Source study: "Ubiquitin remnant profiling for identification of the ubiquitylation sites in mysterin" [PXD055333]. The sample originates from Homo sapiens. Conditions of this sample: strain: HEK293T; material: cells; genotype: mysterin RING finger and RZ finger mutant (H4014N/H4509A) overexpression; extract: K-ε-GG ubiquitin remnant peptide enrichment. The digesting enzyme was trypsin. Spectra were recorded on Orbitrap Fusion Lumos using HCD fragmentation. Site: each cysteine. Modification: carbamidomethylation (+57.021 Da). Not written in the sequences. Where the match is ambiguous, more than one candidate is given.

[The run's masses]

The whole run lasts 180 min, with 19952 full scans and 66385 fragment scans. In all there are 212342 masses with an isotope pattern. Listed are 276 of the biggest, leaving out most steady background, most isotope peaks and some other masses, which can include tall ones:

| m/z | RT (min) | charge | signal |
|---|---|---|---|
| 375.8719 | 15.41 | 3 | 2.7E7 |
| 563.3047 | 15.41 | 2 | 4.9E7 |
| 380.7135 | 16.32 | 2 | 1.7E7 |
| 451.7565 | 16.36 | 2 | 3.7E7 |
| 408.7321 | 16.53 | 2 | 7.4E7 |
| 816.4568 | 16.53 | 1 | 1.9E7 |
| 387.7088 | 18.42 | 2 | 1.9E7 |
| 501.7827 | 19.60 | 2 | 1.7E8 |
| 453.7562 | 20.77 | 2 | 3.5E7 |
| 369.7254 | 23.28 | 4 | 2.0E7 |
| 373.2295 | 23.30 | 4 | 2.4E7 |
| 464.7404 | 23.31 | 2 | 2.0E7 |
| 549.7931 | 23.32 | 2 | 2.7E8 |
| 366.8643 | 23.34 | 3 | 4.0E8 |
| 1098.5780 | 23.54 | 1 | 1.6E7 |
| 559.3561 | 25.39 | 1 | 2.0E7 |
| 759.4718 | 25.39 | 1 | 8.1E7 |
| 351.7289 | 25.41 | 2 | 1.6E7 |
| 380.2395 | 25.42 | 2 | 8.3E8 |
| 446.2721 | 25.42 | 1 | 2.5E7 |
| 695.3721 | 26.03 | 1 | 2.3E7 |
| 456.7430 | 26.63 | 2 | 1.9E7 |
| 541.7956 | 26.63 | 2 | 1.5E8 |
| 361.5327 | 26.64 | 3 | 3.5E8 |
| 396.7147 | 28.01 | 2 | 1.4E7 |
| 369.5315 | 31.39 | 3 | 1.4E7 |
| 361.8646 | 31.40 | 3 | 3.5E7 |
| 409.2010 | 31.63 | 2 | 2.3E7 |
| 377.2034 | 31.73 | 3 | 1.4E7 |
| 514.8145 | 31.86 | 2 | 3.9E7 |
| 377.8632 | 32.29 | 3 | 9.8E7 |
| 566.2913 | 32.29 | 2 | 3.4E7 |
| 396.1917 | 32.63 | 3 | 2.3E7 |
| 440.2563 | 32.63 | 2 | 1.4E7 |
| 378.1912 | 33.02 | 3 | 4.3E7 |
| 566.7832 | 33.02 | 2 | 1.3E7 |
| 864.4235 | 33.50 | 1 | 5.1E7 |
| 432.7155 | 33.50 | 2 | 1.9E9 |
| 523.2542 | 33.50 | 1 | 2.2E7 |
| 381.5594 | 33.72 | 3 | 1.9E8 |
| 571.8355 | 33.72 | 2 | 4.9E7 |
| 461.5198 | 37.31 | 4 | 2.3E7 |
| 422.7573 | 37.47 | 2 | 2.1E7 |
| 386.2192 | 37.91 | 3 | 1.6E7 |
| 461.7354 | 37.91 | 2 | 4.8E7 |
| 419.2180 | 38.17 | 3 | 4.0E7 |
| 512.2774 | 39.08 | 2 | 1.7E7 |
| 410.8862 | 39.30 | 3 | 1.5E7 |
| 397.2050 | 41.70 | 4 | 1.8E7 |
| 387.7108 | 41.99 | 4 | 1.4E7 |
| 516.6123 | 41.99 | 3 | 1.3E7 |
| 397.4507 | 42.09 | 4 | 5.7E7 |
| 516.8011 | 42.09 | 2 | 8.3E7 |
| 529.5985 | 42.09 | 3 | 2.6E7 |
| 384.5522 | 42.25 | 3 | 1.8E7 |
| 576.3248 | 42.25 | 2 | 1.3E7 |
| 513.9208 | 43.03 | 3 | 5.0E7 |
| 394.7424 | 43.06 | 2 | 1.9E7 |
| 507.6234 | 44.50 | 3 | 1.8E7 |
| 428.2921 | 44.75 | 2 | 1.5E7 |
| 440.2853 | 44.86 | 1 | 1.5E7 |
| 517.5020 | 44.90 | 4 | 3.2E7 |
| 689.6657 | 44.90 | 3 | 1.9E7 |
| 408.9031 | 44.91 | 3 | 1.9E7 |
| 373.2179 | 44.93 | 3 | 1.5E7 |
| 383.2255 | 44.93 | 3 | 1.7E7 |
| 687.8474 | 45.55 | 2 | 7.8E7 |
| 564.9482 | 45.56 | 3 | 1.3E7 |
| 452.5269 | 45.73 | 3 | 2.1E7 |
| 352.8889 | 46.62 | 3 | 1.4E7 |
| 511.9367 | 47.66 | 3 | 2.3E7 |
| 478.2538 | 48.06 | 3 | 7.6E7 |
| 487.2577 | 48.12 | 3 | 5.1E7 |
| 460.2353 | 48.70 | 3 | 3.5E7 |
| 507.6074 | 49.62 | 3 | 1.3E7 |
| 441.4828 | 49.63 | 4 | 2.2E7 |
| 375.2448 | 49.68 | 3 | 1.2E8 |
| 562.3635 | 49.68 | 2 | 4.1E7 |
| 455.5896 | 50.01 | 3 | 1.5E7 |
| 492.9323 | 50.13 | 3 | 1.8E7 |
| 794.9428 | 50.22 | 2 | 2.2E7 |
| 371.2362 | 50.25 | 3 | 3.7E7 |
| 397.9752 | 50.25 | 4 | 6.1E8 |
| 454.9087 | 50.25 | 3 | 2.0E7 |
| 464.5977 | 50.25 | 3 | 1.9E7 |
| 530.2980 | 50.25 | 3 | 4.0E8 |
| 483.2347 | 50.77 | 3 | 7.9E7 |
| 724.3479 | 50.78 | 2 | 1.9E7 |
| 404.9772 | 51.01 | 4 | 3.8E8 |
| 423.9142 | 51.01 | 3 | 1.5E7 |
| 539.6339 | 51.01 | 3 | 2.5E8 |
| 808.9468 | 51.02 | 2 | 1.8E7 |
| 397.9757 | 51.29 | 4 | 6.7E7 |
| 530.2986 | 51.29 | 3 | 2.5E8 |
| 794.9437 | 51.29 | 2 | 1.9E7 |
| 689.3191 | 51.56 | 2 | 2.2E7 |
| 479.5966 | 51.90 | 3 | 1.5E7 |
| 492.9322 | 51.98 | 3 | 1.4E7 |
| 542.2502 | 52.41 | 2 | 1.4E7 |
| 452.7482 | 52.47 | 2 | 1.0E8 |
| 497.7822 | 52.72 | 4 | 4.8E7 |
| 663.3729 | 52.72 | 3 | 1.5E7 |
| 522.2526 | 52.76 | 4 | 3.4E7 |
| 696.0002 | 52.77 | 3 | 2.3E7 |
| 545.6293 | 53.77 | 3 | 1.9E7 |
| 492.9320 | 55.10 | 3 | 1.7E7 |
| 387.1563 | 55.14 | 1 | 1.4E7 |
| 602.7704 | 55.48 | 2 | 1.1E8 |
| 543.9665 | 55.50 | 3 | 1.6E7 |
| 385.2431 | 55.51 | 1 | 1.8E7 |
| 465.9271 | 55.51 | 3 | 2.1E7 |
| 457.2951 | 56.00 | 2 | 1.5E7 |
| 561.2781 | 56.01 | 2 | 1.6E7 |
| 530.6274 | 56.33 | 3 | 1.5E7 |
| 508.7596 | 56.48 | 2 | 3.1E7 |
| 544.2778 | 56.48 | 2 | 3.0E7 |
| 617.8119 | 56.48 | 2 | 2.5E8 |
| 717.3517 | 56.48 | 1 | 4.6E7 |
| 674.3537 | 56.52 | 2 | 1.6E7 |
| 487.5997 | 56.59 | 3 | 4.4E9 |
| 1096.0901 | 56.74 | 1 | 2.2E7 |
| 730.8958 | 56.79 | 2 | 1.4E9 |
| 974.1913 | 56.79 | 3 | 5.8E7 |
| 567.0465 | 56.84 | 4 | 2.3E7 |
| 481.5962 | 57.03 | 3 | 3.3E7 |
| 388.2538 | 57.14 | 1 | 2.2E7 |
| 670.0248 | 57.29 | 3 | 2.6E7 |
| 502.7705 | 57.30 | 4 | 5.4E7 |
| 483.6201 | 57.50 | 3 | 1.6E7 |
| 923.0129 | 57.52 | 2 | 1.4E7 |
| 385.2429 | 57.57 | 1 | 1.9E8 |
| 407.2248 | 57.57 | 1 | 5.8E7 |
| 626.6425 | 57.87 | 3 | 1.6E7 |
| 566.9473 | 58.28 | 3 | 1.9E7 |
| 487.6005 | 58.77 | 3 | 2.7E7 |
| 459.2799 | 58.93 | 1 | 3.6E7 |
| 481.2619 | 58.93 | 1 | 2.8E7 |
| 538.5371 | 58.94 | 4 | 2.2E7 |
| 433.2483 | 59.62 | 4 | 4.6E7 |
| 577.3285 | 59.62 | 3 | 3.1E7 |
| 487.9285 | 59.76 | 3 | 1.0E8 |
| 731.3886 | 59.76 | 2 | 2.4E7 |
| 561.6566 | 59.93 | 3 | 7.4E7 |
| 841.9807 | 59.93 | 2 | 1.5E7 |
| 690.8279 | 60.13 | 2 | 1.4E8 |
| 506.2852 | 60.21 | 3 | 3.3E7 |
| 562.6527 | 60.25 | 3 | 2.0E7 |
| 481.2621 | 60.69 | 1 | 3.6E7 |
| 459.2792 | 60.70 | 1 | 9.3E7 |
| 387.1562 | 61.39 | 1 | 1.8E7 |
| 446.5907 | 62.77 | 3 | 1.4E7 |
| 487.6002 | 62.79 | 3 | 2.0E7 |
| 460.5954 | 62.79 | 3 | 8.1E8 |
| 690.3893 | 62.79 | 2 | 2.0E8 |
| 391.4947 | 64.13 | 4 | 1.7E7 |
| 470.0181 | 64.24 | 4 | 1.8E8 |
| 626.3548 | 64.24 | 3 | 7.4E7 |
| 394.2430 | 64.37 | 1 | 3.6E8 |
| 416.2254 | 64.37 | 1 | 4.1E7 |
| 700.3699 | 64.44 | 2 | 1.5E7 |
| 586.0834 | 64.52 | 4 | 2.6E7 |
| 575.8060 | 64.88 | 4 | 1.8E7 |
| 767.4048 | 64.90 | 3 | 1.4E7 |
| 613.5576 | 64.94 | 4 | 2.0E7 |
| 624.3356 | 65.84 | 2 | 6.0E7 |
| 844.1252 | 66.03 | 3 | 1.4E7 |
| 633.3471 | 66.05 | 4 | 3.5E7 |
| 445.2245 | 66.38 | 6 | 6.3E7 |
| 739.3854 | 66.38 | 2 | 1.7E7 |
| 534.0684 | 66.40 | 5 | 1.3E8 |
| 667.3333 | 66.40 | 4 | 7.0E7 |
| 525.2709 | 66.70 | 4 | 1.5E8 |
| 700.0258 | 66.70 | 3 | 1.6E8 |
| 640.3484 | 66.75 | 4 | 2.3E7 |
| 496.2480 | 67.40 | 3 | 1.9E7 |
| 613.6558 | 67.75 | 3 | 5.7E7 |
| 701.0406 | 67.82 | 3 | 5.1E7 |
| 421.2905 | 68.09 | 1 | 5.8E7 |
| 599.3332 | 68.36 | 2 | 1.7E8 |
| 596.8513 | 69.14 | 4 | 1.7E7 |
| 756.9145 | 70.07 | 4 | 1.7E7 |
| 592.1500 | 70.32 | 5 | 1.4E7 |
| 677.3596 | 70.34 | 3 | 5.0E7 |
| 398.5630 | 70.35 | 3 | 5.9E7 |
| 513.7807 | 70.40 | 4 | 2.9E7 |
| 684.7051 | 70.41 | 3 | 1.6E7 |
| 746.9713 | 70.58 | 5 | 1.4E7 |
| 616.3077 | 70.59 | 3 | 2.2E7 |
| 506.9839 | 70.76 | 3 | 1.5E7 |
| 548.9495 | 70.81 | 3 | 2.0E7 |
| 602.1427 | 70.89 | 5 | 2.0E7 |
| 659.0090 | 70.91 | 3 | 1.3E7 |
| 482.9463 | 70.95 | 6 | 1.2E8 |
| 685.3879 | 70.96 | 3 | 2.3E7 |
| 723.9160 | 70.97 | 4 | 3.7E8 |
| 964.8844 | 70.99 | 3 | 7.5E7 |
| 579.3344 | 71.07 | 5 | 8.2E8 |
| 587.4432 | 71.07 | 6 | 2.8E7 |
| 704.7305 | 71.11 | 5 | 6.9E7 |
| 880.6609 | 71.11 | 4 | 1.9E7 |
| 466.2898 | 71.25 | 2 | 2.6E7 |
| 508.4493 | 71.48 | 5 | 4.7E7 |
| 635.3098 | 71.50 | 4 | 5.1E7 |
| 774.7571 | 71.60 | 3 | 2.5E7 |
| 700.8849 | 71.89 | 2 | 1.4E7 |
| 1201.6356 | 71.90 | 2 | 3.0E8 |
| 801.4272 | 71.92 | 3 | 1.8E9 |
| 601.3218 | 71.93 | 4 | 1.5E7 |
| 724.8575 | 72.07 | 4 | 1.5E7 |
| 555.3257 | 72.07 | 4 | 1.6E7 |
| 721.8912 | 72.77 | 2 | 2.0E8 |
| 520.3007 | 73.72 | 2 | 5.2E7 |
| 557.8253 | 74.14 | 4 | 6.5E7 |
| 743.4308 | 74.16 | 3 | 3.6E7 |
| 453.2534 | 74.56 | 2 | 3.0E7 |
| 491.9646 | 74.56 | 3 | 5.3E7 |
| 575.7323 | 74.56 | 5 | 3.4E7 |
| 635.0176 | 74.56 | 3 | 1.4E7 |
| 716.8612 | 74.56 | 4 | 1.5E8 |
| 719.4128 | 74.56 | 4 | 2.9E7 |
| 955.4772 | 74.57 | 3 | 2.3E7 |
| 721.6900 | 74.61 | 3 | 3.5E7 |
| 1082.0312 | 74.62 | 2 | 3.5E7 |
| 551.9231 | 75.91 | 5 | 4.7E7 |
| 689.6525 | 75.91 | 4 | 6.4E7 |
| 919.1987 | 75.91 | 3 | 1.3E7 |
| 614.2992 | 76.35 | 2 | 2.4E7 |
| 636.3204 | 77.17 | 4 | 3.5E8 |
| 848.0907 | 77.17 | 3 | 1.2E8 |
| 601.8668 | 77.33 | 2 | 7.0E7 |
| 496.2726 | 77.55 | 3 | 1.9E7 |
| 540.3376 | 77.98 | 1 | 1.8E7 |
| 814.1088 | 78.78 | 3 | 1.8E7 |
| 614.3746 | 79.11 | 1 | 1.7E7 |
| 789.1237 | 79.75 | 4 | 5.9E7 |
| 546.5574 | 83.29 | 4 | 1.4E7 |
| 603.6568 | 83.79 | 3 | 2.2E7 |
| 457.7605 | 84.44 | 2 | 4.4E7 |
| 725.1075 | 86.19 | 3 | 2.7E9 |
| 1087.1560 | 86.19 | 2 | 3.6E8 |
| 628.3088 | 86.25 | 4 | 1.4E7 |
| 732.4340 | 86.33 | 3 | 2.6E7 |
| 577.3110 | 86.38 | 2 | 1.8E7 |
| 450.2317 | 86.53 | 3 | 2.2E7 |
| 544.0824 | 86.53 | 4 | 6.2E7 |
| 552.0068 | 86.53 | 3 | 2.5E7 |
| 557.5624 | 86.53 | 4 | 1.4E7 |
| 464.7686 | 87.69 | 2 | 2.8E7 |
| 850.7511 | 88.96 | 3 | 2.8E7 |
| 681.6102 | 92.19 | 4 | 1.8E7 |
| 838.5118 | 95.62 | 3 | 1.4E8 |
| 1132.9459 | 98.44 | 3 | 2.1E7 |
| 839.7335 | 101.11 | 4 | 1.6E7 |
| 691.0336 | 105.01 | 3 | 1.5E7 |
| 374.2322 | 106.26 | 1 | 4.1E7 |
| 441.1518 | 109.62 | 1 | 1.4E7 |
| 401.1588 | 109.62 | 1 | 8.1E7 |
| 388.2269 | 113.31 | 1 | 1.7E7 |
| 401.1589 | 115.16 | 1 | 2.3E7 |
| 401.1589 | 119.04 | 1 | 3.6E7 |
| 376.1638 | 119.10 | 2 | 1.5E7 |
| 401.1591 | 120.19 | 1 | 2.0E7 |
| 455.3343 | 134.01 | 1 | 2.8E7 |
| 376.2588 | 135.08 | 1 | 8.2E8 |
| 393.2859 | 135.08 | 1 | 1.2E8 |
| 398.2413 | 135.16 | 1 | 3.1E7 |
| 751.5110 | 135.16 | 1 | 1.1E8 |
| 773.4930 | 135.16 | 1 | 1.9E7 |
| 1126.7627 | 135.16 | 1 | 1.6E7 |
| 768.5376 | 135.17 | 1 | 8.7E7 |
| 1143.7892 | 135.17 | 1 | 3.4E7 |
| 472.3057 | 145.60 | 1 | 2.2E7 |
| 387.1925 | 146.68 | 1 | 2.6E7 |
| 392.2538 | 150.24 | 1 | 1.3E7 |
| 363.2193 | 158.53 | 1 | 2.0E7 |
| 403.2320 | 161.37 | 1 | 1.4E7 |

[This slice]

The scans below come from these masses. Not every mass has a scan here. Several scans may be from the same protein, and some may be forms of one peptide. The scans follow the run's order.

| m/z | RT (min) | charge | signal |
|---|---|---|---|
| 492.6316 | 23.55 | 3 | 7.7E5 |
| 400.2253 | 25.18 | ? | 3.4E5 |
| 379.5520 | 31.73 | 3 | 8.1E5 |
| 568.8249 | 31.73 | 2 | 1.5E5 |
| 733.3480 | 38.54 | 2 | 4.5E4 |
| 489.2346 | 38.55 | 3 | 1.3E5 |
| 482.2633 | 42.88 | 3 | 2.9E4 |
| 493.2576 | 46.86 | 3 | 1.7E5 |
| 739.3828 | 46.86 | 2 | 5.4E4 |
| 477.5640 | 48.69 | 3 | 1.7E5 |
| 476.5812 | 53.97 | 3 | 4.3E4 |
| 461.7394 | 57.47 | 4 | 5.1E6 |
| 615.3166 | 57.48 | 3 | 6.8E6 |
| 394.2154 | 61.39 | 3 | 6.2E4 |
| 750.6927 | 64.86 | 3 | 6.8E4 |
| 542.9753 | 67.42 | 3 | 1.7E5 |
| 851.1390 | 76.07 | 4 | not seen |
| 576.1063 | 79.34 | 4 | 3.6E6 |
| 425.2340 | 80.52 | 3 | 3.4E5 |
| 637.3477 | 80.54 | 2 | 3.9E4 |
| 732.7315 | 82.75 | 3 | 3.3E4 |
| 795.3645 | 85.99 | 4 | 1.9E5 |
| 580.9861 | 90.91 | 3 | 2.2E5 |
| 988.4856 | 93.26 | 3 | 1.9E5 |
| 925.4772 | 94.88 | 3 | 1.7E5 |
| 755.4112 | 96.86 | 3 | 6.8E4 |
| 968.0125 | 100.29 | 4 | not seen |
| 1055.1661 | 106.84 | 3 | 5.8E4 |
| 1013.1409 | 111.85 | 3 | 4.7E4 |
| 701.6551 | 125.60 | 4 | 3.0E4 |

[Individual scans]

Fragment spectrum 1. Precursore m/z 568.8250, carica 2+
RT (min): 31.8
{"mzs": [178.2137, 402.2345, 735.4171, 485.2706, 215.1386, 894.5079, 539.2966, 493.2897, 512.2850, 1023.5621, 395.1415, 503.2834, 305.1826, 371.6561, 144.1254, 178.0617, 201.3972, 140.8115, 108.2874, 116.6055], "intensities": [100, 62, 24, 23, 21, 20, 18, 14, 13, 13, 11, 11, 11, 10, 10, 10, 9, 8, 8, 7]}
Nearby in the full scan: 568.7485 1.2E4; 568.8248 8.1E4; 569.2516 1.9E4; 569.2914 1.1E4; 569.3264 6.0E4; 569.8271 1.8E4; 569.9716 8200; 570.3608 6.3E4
Ions assigned: 305.1826 y(3)+ +TGK, 402.2345 y(4)+ +P, 539.2966 y(5)+ +H, 894.5079 y(7)+ +K(gg)I, 1023.5621 y(8)+ +E, 512.2850 y(8)++, 485.2706 b(3)+ +LEK(gg), 735.4171 b(5)+ +IH, 503.2834 y(8)-H2O++, 215.1386 a(2)+, 493.2897 K(gg)IH internal
Candidate: LEK(gg)IHPTGK (confidence 99%)

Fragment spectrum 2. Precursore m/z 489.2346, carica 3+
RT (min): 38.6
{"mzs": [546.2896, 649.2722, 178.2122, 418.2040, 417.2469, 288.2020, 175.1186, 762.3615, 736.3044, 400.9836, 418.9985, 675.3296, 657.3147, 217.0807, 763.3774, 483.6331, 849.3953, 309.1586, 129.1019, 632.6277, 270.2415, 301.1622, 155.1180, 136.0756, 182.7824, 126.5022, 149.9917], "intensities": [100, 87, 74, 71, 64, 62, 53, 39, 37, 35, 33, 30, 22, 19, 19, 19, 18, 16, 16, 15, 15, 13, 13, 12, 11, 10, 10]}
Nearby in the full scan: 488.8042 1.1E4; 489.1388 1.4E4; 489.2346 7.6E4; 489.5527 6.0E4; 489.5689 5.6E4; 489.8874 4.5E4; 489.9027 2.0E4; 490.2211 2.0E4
Ions assigned: 175.1186 y(1)+ +R, 418.2040 y(4)+ +GAD, 649.2722 y(6)+ +CA, 736.3044 y(7)+ +S, 849.3953 y(8)+ +L, 309.1586 b(4)++
Candidate: INK(gg)M(ox)LSCAGADR (confidence 90%)

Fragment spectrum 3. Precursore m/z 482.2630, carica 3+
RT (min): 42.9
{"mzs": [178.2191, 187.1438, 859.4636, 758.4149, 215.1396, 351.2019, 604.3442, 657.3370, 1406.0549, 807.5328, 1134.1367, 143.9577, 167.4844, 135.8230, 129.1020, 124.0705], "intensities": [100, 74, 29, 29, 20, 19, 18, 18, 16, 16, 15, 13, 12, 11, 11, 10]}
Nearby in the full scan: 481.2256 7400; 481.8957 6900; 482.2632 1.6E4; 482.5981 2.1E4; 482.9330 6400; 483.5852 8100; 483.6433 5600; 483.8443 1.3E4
Ions assigned: 604.3442 y(5)+, 351.2019 y(6)++ +P, 758.4149 y(7)+ +G, 859.4636 y(8)+ +T, 215.1396 b(2)+ +TL, 187.1438 a(2)+
Candidate: TLEK(gg)TGPQLTSR (confidence 90%)

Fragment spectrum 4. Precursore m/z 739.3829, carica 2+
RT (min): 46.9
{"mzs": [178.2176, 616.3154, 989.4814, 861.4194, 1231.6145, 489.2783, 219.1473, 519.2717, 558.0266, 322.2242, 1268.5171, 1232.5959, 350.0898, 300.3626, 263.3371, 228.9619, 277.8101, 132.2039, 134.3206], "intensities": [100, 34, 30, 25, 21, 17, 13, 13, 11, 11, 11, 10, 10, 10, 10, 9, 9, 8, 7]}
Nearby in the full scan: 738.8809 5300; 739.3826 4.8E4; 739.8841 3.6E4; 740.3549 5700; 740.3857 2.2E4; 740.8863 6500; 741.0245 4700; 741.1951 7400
Ions assigned: 519.2717 y(4)+, 861.4194 y(7)+ +DQV, 989.4814 y(8)+ +Q, 1231.6145 y(9)+ +K(gg), 616.3154 y(9)++, 489.2783 b(3)+ +FVK(gg), 1232.5959 b(9)+, 219.1473 a(2)+
Candidate: FVK(gg)QDQVCIAR (confidence 99%)

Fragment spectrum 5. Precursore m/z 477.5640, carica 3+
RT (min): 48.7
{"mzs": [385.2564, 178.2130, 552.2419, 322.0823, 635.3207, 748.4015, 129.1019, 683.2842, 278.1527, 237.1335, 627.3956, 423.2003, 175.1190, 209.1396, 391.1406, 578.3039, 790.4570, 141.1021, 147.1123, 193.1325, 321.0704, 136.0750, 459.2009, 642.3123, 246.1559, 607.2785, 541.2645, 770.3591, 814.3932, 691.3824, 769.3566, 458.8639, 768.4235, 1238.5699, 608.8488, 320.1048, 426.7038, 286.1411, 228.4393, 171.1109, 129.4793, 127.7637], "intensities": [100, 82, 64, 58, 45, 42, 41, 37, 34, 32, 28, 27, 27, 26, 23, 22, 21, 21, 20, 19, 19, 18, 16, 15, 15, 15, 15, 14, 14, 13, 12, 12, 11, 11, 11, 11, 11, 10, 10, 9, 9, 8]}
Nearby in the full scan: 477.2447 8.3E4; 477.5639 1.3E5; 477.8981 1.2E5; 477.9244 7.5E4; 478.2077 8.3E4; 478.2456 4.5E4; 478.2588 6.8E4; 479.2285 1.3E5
Ions assigned: 147.1123 y(1)+ +K, 278.1527 y(2)+ +M, 635.3207 y(4)+ +K(gg)D, 748.4015 y(5)+ +L, 237.1335 b(2)+ +HV, 423.2003 b(4)+ +AD, 552.2419 b(5)+ +E, 683.2842 b(6)+ +M, 129.1019 y(1)-H2O+, 209.1396 a(2)+, 286.1411 VAD internal
Candidate: HVADEMLK(gg)DMK (confidence 99%)

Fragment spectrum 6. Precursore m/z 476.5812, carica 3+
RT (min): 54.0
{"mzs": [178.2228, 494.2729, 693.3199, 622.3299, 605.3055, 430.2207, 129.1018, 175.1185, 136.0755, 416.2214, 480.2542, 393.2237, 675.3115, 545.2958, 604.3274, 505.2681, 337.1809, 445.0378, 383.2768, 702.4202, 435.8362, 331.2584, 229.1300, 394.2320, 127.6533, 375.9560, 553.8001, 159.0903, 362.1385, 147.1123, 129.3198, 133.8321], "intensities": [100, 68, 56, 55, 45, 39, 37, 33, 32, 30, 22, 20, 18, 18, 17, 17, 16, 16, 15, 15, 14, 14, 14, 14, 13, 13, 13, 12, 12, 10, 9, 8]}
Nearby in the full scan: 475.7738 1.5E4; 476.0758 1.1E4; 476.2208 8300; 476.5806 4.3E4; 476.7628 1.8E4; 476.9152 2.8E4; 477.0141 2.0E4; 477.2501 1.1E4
Ions assigned: 175.1185 y(1)+ +R, 393.2237 y(3)+ +FA, 494.2729 y(4)+ +T, 622.3299 y(5)+ +Q, 693.3199 b(5)+, 229.1300 y(2)-NH3+, 605.3055 y(5)-NH3+, 675.3115 b(5)-H2O+, 136.0755 immonium Y
Candidate: SK(gg)YEALQTFAR (confidence 99%)

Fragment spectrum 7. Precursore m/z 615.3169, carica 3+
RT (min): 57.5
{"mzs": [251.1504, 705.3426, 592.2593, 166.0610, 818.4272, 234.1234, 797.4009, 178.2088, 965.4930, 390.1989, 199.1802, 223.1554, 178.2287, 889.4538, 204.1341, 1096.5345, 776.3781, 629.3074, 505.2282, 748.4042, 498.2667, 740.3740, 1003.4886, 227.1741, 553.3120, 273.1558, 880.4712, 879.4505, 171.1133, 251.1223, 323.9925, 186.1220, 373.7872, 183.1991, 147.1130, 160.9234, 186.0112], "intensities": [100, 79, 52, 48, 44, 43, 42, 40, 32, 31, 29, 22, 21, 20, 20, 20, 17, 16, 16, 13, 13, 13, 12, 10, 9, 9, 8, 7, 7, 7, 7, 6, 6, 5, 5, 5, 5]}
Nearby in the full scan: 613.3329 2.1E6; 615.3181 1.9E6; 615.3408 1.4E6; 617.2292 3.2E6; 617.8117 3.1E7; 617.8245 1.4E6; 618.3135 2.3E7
Ions assigned: 147.1130 y(1)+ +K, 204.1341 y(2)+ +G, 390.1989 y(4)+ +GE, 505.2282 y(5)+ +D, 592.2593 y(6)+ +S, 705.3426 y(7)+ +L, 818.4272 y(8)+ +I, 965.4930 y(9)+ +F, 1096.5345 y(10)+ +M, 797.4009 y(14)++, 251.1504 b(2)+ +IH, 748.4042 b(6)+, 879.4505 b(7)+ +M, 186.1220 y(2)-H2O+, 223.1554 a(2)+, 199.1802 IL-CO internal, 227.1741 IL internal, 498.2667 PTGK(gg) internal, 629.3074 PTGK(gg)M internal, 776.3781 PTGK(gg)MF internal
Candidate: IHPTGK(gg)MFILSDGEGK (confidence 99%)

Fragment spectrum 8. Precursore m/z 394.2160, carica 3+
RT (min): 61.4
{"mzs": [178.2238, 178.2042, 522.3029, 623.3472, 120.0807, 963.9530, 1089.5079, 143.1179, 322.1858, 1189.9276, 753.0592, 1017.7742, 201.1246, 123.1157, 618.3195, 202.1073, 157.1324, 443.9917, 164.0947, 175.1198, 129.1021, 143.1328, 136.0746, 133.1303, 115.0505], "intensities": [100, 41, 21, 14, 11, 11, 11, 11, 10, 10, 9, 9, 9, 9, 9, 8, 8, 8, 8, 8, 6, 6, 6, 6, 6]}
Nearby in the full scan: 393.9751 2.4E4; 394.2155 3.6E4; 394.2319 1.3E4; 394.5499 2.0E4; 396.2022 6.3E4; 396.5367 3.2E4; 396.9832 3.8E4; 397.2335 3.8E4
Ions assigned: 175.1198 y(1)+ +R, 322.1858 y(2)+ +F, 522.3029 y(4)+ +SL, 623.3472 y(5)+ +T, 120.0807 immonium F
Candidate: SK(gg)DITSLFR (confidence 85%)

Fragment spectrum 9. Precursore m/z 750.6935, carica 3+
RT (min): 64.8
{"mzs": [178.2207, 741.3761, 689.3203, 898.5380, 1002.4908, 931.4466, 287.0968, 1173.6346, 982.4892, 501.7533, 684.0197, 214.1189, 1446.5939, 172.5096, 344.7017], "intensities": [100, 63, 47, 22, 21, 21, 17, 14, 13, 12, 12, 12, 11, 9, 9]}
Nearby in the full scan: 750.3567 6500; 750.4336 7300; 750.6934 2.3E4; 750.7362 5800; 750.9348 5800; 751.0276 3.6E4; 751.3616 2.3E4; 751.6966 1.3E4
Ions assigned: 689.3203 y(6)+, 931.4466 y(7)+ +K(gg), 1002.4908 y(8)+ +A, 501.7533 y(8)++, 982.4892 y(16)++, 287.0968 b(3)+ +NGD
Candidate: NGDLDEVKDYVAK(gg)GEDVNR (confidence 60%)

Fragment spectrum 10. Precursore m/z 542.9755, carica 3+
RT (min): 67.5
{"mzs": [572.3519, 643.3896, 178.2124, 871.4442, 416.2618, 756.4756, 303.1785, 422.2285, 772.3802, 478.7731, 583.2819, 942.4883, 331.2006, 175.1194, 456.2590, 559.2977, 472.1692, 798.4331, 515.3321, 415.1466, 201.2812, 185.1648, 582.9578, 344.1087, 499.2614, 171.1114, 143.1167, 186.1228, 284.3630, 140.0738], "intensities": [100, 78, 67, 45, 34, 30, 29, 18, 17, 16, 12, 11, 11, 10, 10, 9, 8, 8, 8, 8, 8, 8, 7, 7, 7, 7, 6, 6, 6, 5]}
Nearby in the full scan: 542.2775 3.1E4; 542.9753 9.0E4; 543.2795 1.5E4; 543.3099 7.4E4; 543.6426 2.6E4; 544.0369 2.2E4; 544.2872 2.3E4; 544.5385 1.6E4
Ions assigned: 175.1194 y(1)+ +R, 303.1785 y(3)+ +GA, 416.2618 y(4)+ +I, 515.3321 y(5)+ +V, 572.3519 y(6)+ +G, 643.3896 y(7)+ +A, 756.4756 y(8)+ +L, 171.1114 b(2)+ +IG, 772.3802 b(7)+, 871.4442 b(8)+ +V, 143.1167 a(2)+, 456.2590 K(gg)GGV internal
Candidate: IGMNK(gg)GGVLAGVIGAR (confidence 99%)

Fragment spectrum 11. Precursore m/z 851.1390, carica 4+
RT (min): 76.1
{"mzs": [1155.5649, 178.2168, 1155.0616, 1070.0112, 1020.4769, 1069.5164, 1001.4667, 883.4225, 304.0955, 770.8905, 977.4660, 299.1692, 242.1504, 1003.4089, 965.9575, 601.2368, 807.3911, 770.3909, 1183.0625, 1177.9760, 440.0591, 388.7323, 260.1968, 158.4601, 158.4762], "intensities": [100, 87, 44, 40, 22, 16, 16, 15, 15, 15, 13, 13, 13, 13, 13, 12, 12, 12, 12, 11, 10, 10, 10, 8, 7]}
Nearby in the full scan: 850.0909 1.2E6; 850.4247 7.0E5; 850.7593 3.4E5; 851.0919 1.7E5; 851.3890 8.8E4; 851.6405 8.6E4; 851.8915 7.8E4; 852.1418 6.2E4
Ions assigned: 260.1968 y(2)+ +LK, 770.3909 y(13)++, 965.9575 y(16)++ +YNN, 304.0955 b(3)+ +DGM, 1003.4089 b(9)+, 770.8905 y(13)++ iso1
Candidate: DGMVSFHDNPEK(gg)YNNPAMLHNIDQEMLK (confidence 60%)

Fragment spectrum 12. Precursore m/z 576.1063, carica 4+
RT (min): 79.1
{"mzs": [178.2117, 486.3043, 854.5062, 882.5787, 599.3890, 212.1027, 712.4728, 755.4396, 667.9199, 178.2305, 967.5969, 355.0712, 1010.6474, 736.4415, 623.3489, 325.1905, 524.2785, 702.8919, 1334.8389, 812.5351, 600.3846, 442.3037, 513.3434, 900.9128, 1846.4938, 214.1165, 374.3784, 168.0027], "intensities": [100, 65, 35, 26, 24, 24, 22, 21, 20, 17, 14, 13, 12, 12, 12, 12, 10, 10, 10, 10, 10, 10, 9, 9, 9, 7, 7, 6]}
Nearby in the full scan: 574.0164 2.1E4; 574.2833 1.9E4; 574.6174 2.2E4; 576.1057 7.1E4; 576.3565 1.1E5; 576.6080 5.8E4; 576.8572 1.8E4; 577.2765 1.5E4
Ions assigned: -
Candidate: none found

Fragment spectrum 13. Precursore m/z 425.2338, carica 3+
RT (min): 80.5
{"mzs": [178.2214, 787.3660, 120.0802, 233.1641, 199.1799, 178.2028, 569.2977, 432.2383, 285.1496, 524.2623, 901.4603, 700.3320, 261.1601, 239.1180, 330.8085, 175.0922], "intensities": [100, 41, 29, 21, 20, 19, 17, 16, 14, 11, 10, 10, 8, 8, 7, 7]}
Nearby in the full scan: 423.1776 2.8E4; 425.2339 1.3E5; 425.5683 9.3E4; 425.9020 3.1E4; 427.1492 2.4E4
Ions assigned: 432.2383 y(3)+ +WAR, 569.2977 y(4)+ +H, 285.1496 y(4)++, 700.3320 y(5)+ +M, 787.3660 y(6)+ +S, 524.2623 y(8)++ +FL, 199.1799 a(2)+, 233.1641 LF-CO internal, 261.1601 LF internal, 120.0802 immonium F
Candidate: LLFLSMHWAR (confidence 99%)

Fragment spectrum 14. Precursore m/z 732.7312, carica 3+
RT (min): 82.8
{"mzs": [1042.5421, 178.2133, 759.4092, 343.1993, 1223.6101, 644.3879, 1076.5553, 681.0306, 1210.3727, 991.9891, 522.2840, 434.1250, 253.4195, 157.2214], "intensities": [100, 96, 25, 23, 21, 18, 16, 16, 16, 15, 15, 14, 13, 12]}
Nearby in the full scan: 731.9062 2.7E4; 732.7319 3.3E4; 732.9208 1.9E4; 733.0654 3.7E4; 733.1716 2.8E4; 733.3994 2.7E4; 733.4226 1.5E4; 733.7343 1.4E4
Ions assigned: 644.3879 y(5)+, 759.4092 y(6)+ +D, 1042.5421 y(8)+ +PW, 343.1993 b(4)+
Candidate: SAIAIQGGLTELPWDGGLK(gg)R (confidence 60%)

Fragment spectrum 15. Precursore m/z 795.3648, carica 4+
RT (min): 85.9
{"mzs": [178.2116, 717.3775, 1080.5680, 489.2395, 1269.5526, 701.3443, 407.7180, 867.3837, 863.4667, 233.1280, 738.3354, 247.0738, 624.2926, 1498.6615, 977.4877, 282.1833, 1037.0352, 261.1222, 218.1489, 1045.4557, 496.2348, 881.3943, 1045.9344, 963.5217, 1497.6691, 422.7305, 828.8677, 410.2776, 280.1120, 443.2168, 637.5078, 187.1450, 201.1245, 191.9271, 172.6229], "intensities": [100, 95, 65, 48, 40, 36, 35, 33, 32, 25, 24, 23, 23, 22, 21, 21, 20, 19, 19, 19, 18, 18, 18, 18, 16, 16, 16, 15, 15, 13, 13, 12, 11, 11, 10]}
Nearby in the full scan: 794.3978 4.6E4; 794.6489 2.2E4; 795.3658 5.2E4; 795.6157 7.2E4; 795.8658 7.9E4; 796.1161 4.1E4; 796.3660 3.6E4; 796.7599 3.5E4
Ions assigned: 218.1489 y(2)+ +AK, 496.2348 y(4)+ +YD, 624.2926 y(6)+ +GA, 738.3354 y(7)+ +N, 867.3837 y(8)+ +E, 1269.5526 y(10)+ +CK(gg), 1497.6691 y(12)+ +DI, 717.3775 b(6)+, 407.7180 b(7)++ +P, 977.4877 b(8)+ +Y, 201.1245 y(2)-NH3+, 701.3443 b(12)-H2O++, 280.1120 a(2)+, 233.1280 PY-CO internal, 247.0738 DM internal, 261.1222 PY internal, 282.1833 PAL internal, 410.2776 KPAL internal, 1498.6615 y(12)+ iso1
Candidate: CFKPALPYLDVDMMDICK(gg)ENGAYDAK (confidence 90%)

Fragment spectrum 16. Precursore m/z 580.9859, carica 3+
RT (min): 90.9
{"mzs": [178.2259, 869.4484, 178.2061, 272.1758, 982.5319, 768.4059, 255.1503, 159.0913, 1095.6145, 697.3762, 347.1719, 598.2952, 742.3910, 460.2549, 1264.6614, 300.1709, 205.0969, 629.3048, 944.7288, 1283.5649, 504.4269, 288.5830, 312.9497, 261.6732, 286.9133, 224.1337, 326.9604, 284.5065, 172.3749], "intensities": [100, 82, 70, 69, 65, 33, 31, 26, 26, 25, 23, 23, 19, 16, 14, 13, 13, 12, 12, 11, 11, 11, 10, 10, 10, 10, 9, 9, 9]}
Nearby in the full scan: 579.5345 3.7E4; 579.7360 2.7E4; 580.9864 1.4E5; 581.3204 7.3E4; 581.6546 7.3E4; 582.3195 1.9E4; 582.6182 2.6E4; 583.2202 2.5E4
Ions assigned: 598.2952 y(5)+, 768.4059 y(7)+ +AV, 869.4484 y(8)+ +T, 982.5319 y(9)+ +L, 1095.6145 y(10)+ +I, 300.1709 b(2)+ +WI, 629.3048 b(5)-NH3+, 742.3910 b(6)-NH3+, 272.1758 a(2)+, 347.1719 AFQ internal, 460.2549 IAFQ internal, 159.0913 immonium W
Candidate: WIAFQILTAVDQAHK (confidence 99%)

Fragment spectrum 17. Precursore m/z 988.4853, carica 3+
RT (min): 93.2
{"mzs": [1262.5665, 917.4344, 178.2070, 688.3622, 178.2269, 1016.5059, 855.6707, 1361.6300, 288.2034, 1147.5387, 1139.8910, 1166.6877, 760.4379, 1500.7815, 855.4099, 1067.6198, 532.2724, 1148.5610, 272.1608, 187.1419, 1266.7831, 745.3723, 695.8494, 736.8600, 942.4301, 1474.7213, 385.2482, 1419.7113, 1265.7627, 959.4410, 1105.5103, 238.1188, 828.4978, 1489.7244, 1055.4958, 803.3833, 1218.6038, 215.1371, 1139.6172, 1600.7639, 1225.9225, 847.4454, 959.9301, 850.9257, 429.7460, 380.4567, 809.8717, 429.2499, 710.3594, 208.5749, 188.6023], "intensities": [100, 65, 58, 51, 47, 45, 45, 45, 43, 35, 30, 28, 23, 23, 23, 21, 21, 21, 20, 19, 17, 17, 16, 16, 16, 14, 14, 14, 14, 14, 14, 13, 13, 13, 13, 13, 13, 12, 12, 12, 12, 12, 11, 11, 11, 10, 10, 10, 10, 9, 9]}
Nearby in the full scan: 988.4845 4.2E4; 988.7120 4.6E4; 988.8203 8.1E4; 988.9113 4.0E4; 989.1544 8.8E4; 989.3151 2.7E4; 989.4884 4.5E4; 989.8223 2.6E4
Ions assigned: 288.2034 y(2)+ +LR, 532.2724 y(4)+ +ED, 688.3622 y(6)+ +GV, 803.3833 y(7)+ +D, 917.4344 y(8)+ +N, 1016.5059 y(9)+ +V, 1147.5387 y(10)+ +M, 1262.5665 y(11)+ +D, 1361.6300 y(12)+ +V, 1474.7213 y(13)+ +L, 215.1371 b(2)+ +TL, 272.1608 b(3)+ +G, 385.2482 b(4)+ +L, 1218.6038 b(10)+, 1489.7244 b(13)+ +EAA, 745.3723 b(13)++, 736.8600 b(13)-NH3++, 187.1419 a(2)+
Candidate: TLGLYGK(gg)DQQEAALVDMVNDGVEDLR (confidence 99%)

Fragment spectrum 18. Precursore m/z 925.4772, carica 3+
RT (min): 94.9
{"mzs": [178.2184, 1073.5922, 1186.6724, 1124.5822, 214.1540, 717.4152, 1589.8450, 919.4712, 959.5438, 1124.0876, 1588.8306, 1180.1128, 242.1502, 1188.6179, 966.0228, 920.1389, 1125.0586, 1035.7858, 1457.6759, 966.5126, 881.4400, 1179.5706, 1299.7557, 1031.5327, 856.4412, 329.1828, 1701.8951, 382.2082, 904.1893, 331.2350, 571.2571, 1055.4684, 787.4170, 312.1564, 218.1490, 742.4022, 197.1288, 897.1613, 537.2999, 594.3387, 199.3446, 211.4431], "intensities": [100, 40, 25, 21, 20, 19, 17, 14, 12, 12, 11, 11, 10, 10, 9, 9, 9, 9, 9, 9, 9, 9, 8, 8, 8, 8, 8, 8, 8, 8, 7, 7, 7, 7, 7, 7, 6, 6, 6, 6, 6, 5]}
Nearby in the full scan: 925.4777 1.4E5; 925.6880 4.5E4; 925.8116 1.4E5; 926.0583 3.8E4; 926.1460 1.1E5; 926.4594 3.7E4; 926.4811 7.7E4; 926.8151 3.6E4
Ions assigned: 218.1490 y(2)+ +AK, 331.2350 y(3)+ +L, 717.4152 y(7)+, 959.5438 y(8)+ +K(gg), 1073.5922 y(9)+ +N, 537.2999 y(9)++, 1186.6724 y(10)+ +I, 1299.7557 y(11)+ +L, 1588.8306 y(13)+ +CE, 1701.8951 y(14)+ +L, 966.0228 y(16)++ +TQ, 1031.5327 y(17)++ +M, 1124.0876 y(19)++ +GQ, 242.1502 b(2)+ +QL, 329.1828 b(3)+ +S, 1179.5706 y(20)-NH3++, 312.1564 b(3)-NH3+, 382.2082 b(4)-H2O+, 1457.6759 b(13)-H2O+, 214.1540 a(2)+, 919.4712 parent-H2O+++, 1124.5822 y(19)++ iso1, 1589.8450 y(13)+ iso1
Candidate: QLSAQGQMTQLCELINK(gg)SGELLAK (confidence 99%)

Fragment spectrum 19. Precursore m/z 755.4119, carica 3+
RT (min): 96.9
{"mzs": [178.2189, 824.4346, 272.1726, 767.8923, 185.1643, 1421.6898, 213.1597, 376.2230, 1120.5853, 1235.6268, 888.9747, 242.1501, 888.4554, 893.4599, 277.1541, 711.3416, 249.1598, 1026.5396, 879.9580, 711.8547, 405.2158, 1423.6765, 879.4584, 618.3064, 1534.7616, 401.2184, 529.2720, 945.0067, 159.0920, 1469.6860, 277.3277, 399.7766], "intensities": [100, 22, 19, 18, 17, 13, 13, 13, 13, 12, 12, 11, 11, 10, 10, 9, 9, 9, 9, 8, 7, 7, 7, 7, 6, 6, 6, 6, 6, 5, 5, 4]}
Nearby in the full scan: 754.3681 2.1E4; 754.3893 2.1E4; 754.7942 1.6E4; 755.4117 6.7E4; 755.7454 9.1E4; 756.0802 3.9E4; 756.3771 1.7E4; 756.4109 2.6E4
Ions assigned: 272.1726 y(2)+ +PR, 401.2184 y(3)+ +E, 529.2720 y(4)+ +Q, 893.4599 y(7)+ +NLH, 1120.5853 y(9)+ +NI, 1235.6268 y(10)+ +D, 618.3064 y(10)++, 1421.6898 y(11)+ +W, 711.3416 y(11)++, 1534.7616 y(12)+ +L, 767.8923 y(12)++, 824.4346 y(13)++ +L, 888.4554 y(14)++ +Q, 945.0067 y(15)++ +I, 1026.5396 y(16)++ +Y, 213.1597 b(2)+ +LV, 376.2230 b(3)+ +Y, 879.4584 y(14)-H2O++, 879.9580 y(14)-NH3++, 185.1643 a(2)+, 242.1501 IQ internal, 249.1598 YI-CO internal, 277.1541 YI internal, 405.2158 YIQ internal, 159.0920 immonium W
Candidate: LVYIQLLWDNINLHQEPR (confidence 99%)

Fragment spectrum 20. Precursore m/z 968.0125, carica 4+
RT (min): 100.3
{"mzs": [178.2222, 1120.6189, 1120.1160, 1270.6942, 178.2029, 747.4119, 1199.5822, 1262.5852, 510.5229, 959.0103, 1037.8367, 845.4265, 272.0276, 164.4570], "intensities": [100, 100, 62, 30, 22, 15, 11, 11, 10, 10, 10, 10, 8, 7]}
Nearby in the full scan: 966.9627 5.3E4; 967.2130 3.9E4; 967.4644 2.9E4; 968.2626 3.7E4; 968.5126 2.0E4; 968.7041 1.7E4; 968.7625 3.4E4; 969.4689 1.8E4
Ions assigned: -
Candidate: no confident match

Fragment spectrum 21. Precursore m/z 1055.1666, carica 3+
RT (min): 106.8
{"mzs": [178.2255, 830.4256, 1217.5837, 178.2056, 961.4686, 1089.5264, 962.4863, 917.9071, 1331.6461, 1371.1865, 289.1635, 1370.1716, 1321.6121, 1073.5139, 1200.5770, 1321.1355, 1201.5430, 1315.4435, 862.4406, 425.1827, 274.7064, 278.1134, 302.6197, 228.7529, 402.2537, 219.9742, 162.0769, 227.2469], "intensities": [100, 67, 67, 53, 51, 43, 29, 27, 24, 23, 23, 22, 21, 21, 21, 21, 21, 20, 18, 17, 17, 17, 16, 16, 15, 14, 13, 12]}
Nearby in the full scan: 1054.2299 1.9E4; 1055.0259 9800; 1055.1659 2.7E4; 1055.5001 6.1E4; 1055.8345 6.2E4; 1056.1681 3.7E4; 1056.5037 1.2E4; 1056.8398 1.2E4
Ions assigned: 289.1635 y(3)+ +GGR, 830.4256 y(8)+, 961.4686 y(9)+ +M, 1089.5264 y(10)+ +Q, 1217.5837 y(11)+ +Q, 1370.1716 y(24)++, 278.1134 b(3)+ +GYG, 425.1827 b(4)+ +F
Candidate: GYGFVSFFNKWDAENAIQQMGGQWLGGR (confidence 90%)

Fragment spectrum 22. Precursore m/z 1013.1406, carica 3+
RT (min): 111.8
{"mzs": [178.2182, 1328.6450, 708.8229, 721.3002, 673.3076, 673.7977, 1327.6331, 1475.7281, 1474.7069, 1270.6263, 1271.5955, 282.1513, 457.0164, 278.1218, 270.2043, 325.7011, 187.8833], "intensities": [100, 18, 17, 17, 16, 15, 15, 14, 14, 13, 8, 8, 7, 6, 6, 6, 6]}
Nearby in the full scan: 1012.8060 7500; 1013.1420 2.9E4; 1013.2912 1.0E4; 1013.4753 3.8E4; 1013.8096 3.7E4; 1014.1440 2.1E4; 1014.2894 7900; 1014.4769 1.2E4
Ions assigned: 1270.6263 y(11)+, 1327.6331 y(12)+ +G, 1474.7069 y(13)+ +F, 721.3002 b(6)+, 673.3076 b(12)++, 708.8229 b(13)++ +A, 1328.6450 y(12)+ iso1
Candidate: YTFHGDPHATFAAFFGGSNPFEIFFGR (confidence 60%)

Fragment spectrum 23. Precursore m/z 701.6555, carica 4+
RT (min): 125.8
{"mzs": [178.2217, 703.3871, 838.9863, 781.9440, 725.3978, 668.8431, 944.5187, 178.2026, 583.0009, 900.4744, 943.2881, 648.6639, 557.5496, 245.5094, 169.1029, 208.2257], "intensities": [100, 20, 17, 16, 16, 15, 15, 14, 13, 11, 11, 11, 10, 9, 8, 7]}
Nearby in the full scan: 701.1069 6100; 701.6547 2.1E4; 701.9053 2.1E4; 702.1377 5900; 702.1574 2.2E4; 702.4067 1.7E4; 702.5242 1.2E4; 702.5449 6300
Ions assigned: 703.3871 y(6)+, 944.5187 y(9)+ +GAL, 900.4744 b(9)+, 668.8431 b(13)++, 725.3978 b(14)++ +L, 781.9440 b(15)++ +L, 583.0009 b(17)+++ +LA
Candidate: GLAEHAHLAPPELLLLALGALGWTALR (confidence 90%)

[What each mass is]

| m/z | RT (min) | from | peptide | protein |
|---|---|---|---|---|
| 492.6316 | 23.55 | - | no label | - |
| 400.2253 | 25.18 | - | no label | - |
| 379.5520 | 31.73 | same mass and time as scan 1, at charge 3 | LEK(gg)IHPTGK | RPA3 |
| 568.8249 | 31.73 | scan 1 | LEK(gg)IHPTGK | RPA3 |
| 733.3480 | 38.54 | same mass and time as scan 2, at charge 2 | INK(gg)M(ox)LSCAGADR | RPL10 (or a close relative) |
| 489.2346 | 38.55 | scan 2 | INK(gg)M(ox)LSCAGADR | RPL10 (or a close relative) |
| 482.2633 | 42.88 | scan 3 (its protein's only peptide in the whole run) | TLEK(gg)TGPQLTSR | DENND6A (rests on one peptide) |
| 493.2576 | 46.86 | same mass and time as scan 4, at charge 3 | FVK(gg)QDQVCIAR | GSPT1 (or a close relative) |
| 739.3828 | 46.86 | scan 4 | FVK(gg)QDQVCIAR | GSPT1 (or a close relative) |
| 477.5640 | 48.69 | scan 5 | HVADEMLK(gg)DMK | ADCY3 |
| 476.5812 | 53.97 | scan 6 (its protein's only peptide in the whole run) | SK(gg)YEALQTFAR | MAFG (or a close relative) (rests on one peptide) |
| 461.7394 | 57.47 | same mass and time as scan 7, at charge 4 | IHPTGK(gg)MFILSDGEGK | RPA3 |
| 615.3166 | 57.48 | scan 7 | IHPTGK(gg)MFILSDGEGK | RPA3 |
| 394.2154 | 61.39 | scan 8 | SK(gg)DITSLFR | PIK3R4 |
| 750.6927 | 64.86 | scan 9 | NGDLDEVKDYVAK(gg)GEDVNR (uncertain) | MTPN, if the peptide is right |
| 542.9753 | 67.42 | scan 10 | IGMNK(gg)GGVLAGVIGAR | ADCY3 |
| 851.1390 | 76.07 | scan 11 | DGMVSFHDNPEK(gg)YNNPAMLHNIDQEMLK (uncertain) | COPS3, if the peptide is right |
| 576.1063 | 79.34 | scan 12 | no label | - |
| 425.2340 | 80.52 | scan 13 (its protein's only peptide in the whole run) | LLFLSMHWAR | NR2C2 (rests on one peptide) |
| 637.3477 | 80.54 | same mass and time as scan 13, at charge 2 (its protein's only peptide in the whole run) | LLFLSMHWAR | NR2C2 (rests on one peptide) |
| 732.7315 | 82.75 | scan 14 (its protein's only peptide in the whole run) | SAIAIQGGLTELPWDGGLK(gg)R (uncertain) | GPAT3, if the peptide is right (rests on one peptide) |
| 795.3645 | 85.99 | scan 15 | CFKPALPYLDVDMMDICK(gg)ENGAYDAK | COPS3 |
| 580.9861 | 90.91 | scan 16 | WIAFQILTAVDQAHK | PIK3R4 |
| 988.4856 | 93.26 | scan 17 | TLGLYGK(gg)DQQEAALVDMVNDGVEDLR | GSTP1 |
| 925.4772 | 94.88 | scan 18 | QLSAQGQMTQLCELINK(gg)SGELLAK | COPS3 |
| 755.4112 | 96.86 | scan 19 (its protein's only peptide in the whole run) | LVYIQLLWDNINLHQEPR | DENND4C (rests on one peptide) |
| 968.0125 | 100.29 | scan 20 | no label | - |
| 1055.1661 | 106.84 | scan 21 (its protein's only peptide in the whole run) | GYGFVSFFNKWDAENAIQQMGGQWLGGR | TIA1 (rests on one peptide) |
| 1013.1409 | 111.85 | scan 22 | YTFHGDPHATFAAFFGGSNPFEIFFGR (uncertain) | DNAJB4, if the peptide is right |
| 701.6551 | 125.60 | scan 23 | GLAEHAHLAPPELLLLALGALGWTALR | CERS1 |

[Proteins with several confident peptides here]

- Scans 1 and 7: 2 peptides of Replication protein A 14 kDa subunit (RPA3, P35244). These scans cover residues 31-49 of its 121 residues.
- Scans 5 and 10: 2 peptides of Adenylate cyclase type 3 (ADCY3, O60266). These scans cover residues 286-296 and 1042-1057 of its 1144 residues.
- Scans 8 and 16: 2 peptides of Phosphoinositide 3-kinase regulatory subunit 4 (PIK3R4, Q99570). These scans cover residues 127-141 and 735-743 of its 1358 residues.
- Scans 15 and 18: 2 peptides of COP9 signalosome complex subunit 3 (COPS3, Q9UNS2). These scans cover residues 14-37 and 154-179 of its 423 residues. Scan 11 may belong here too.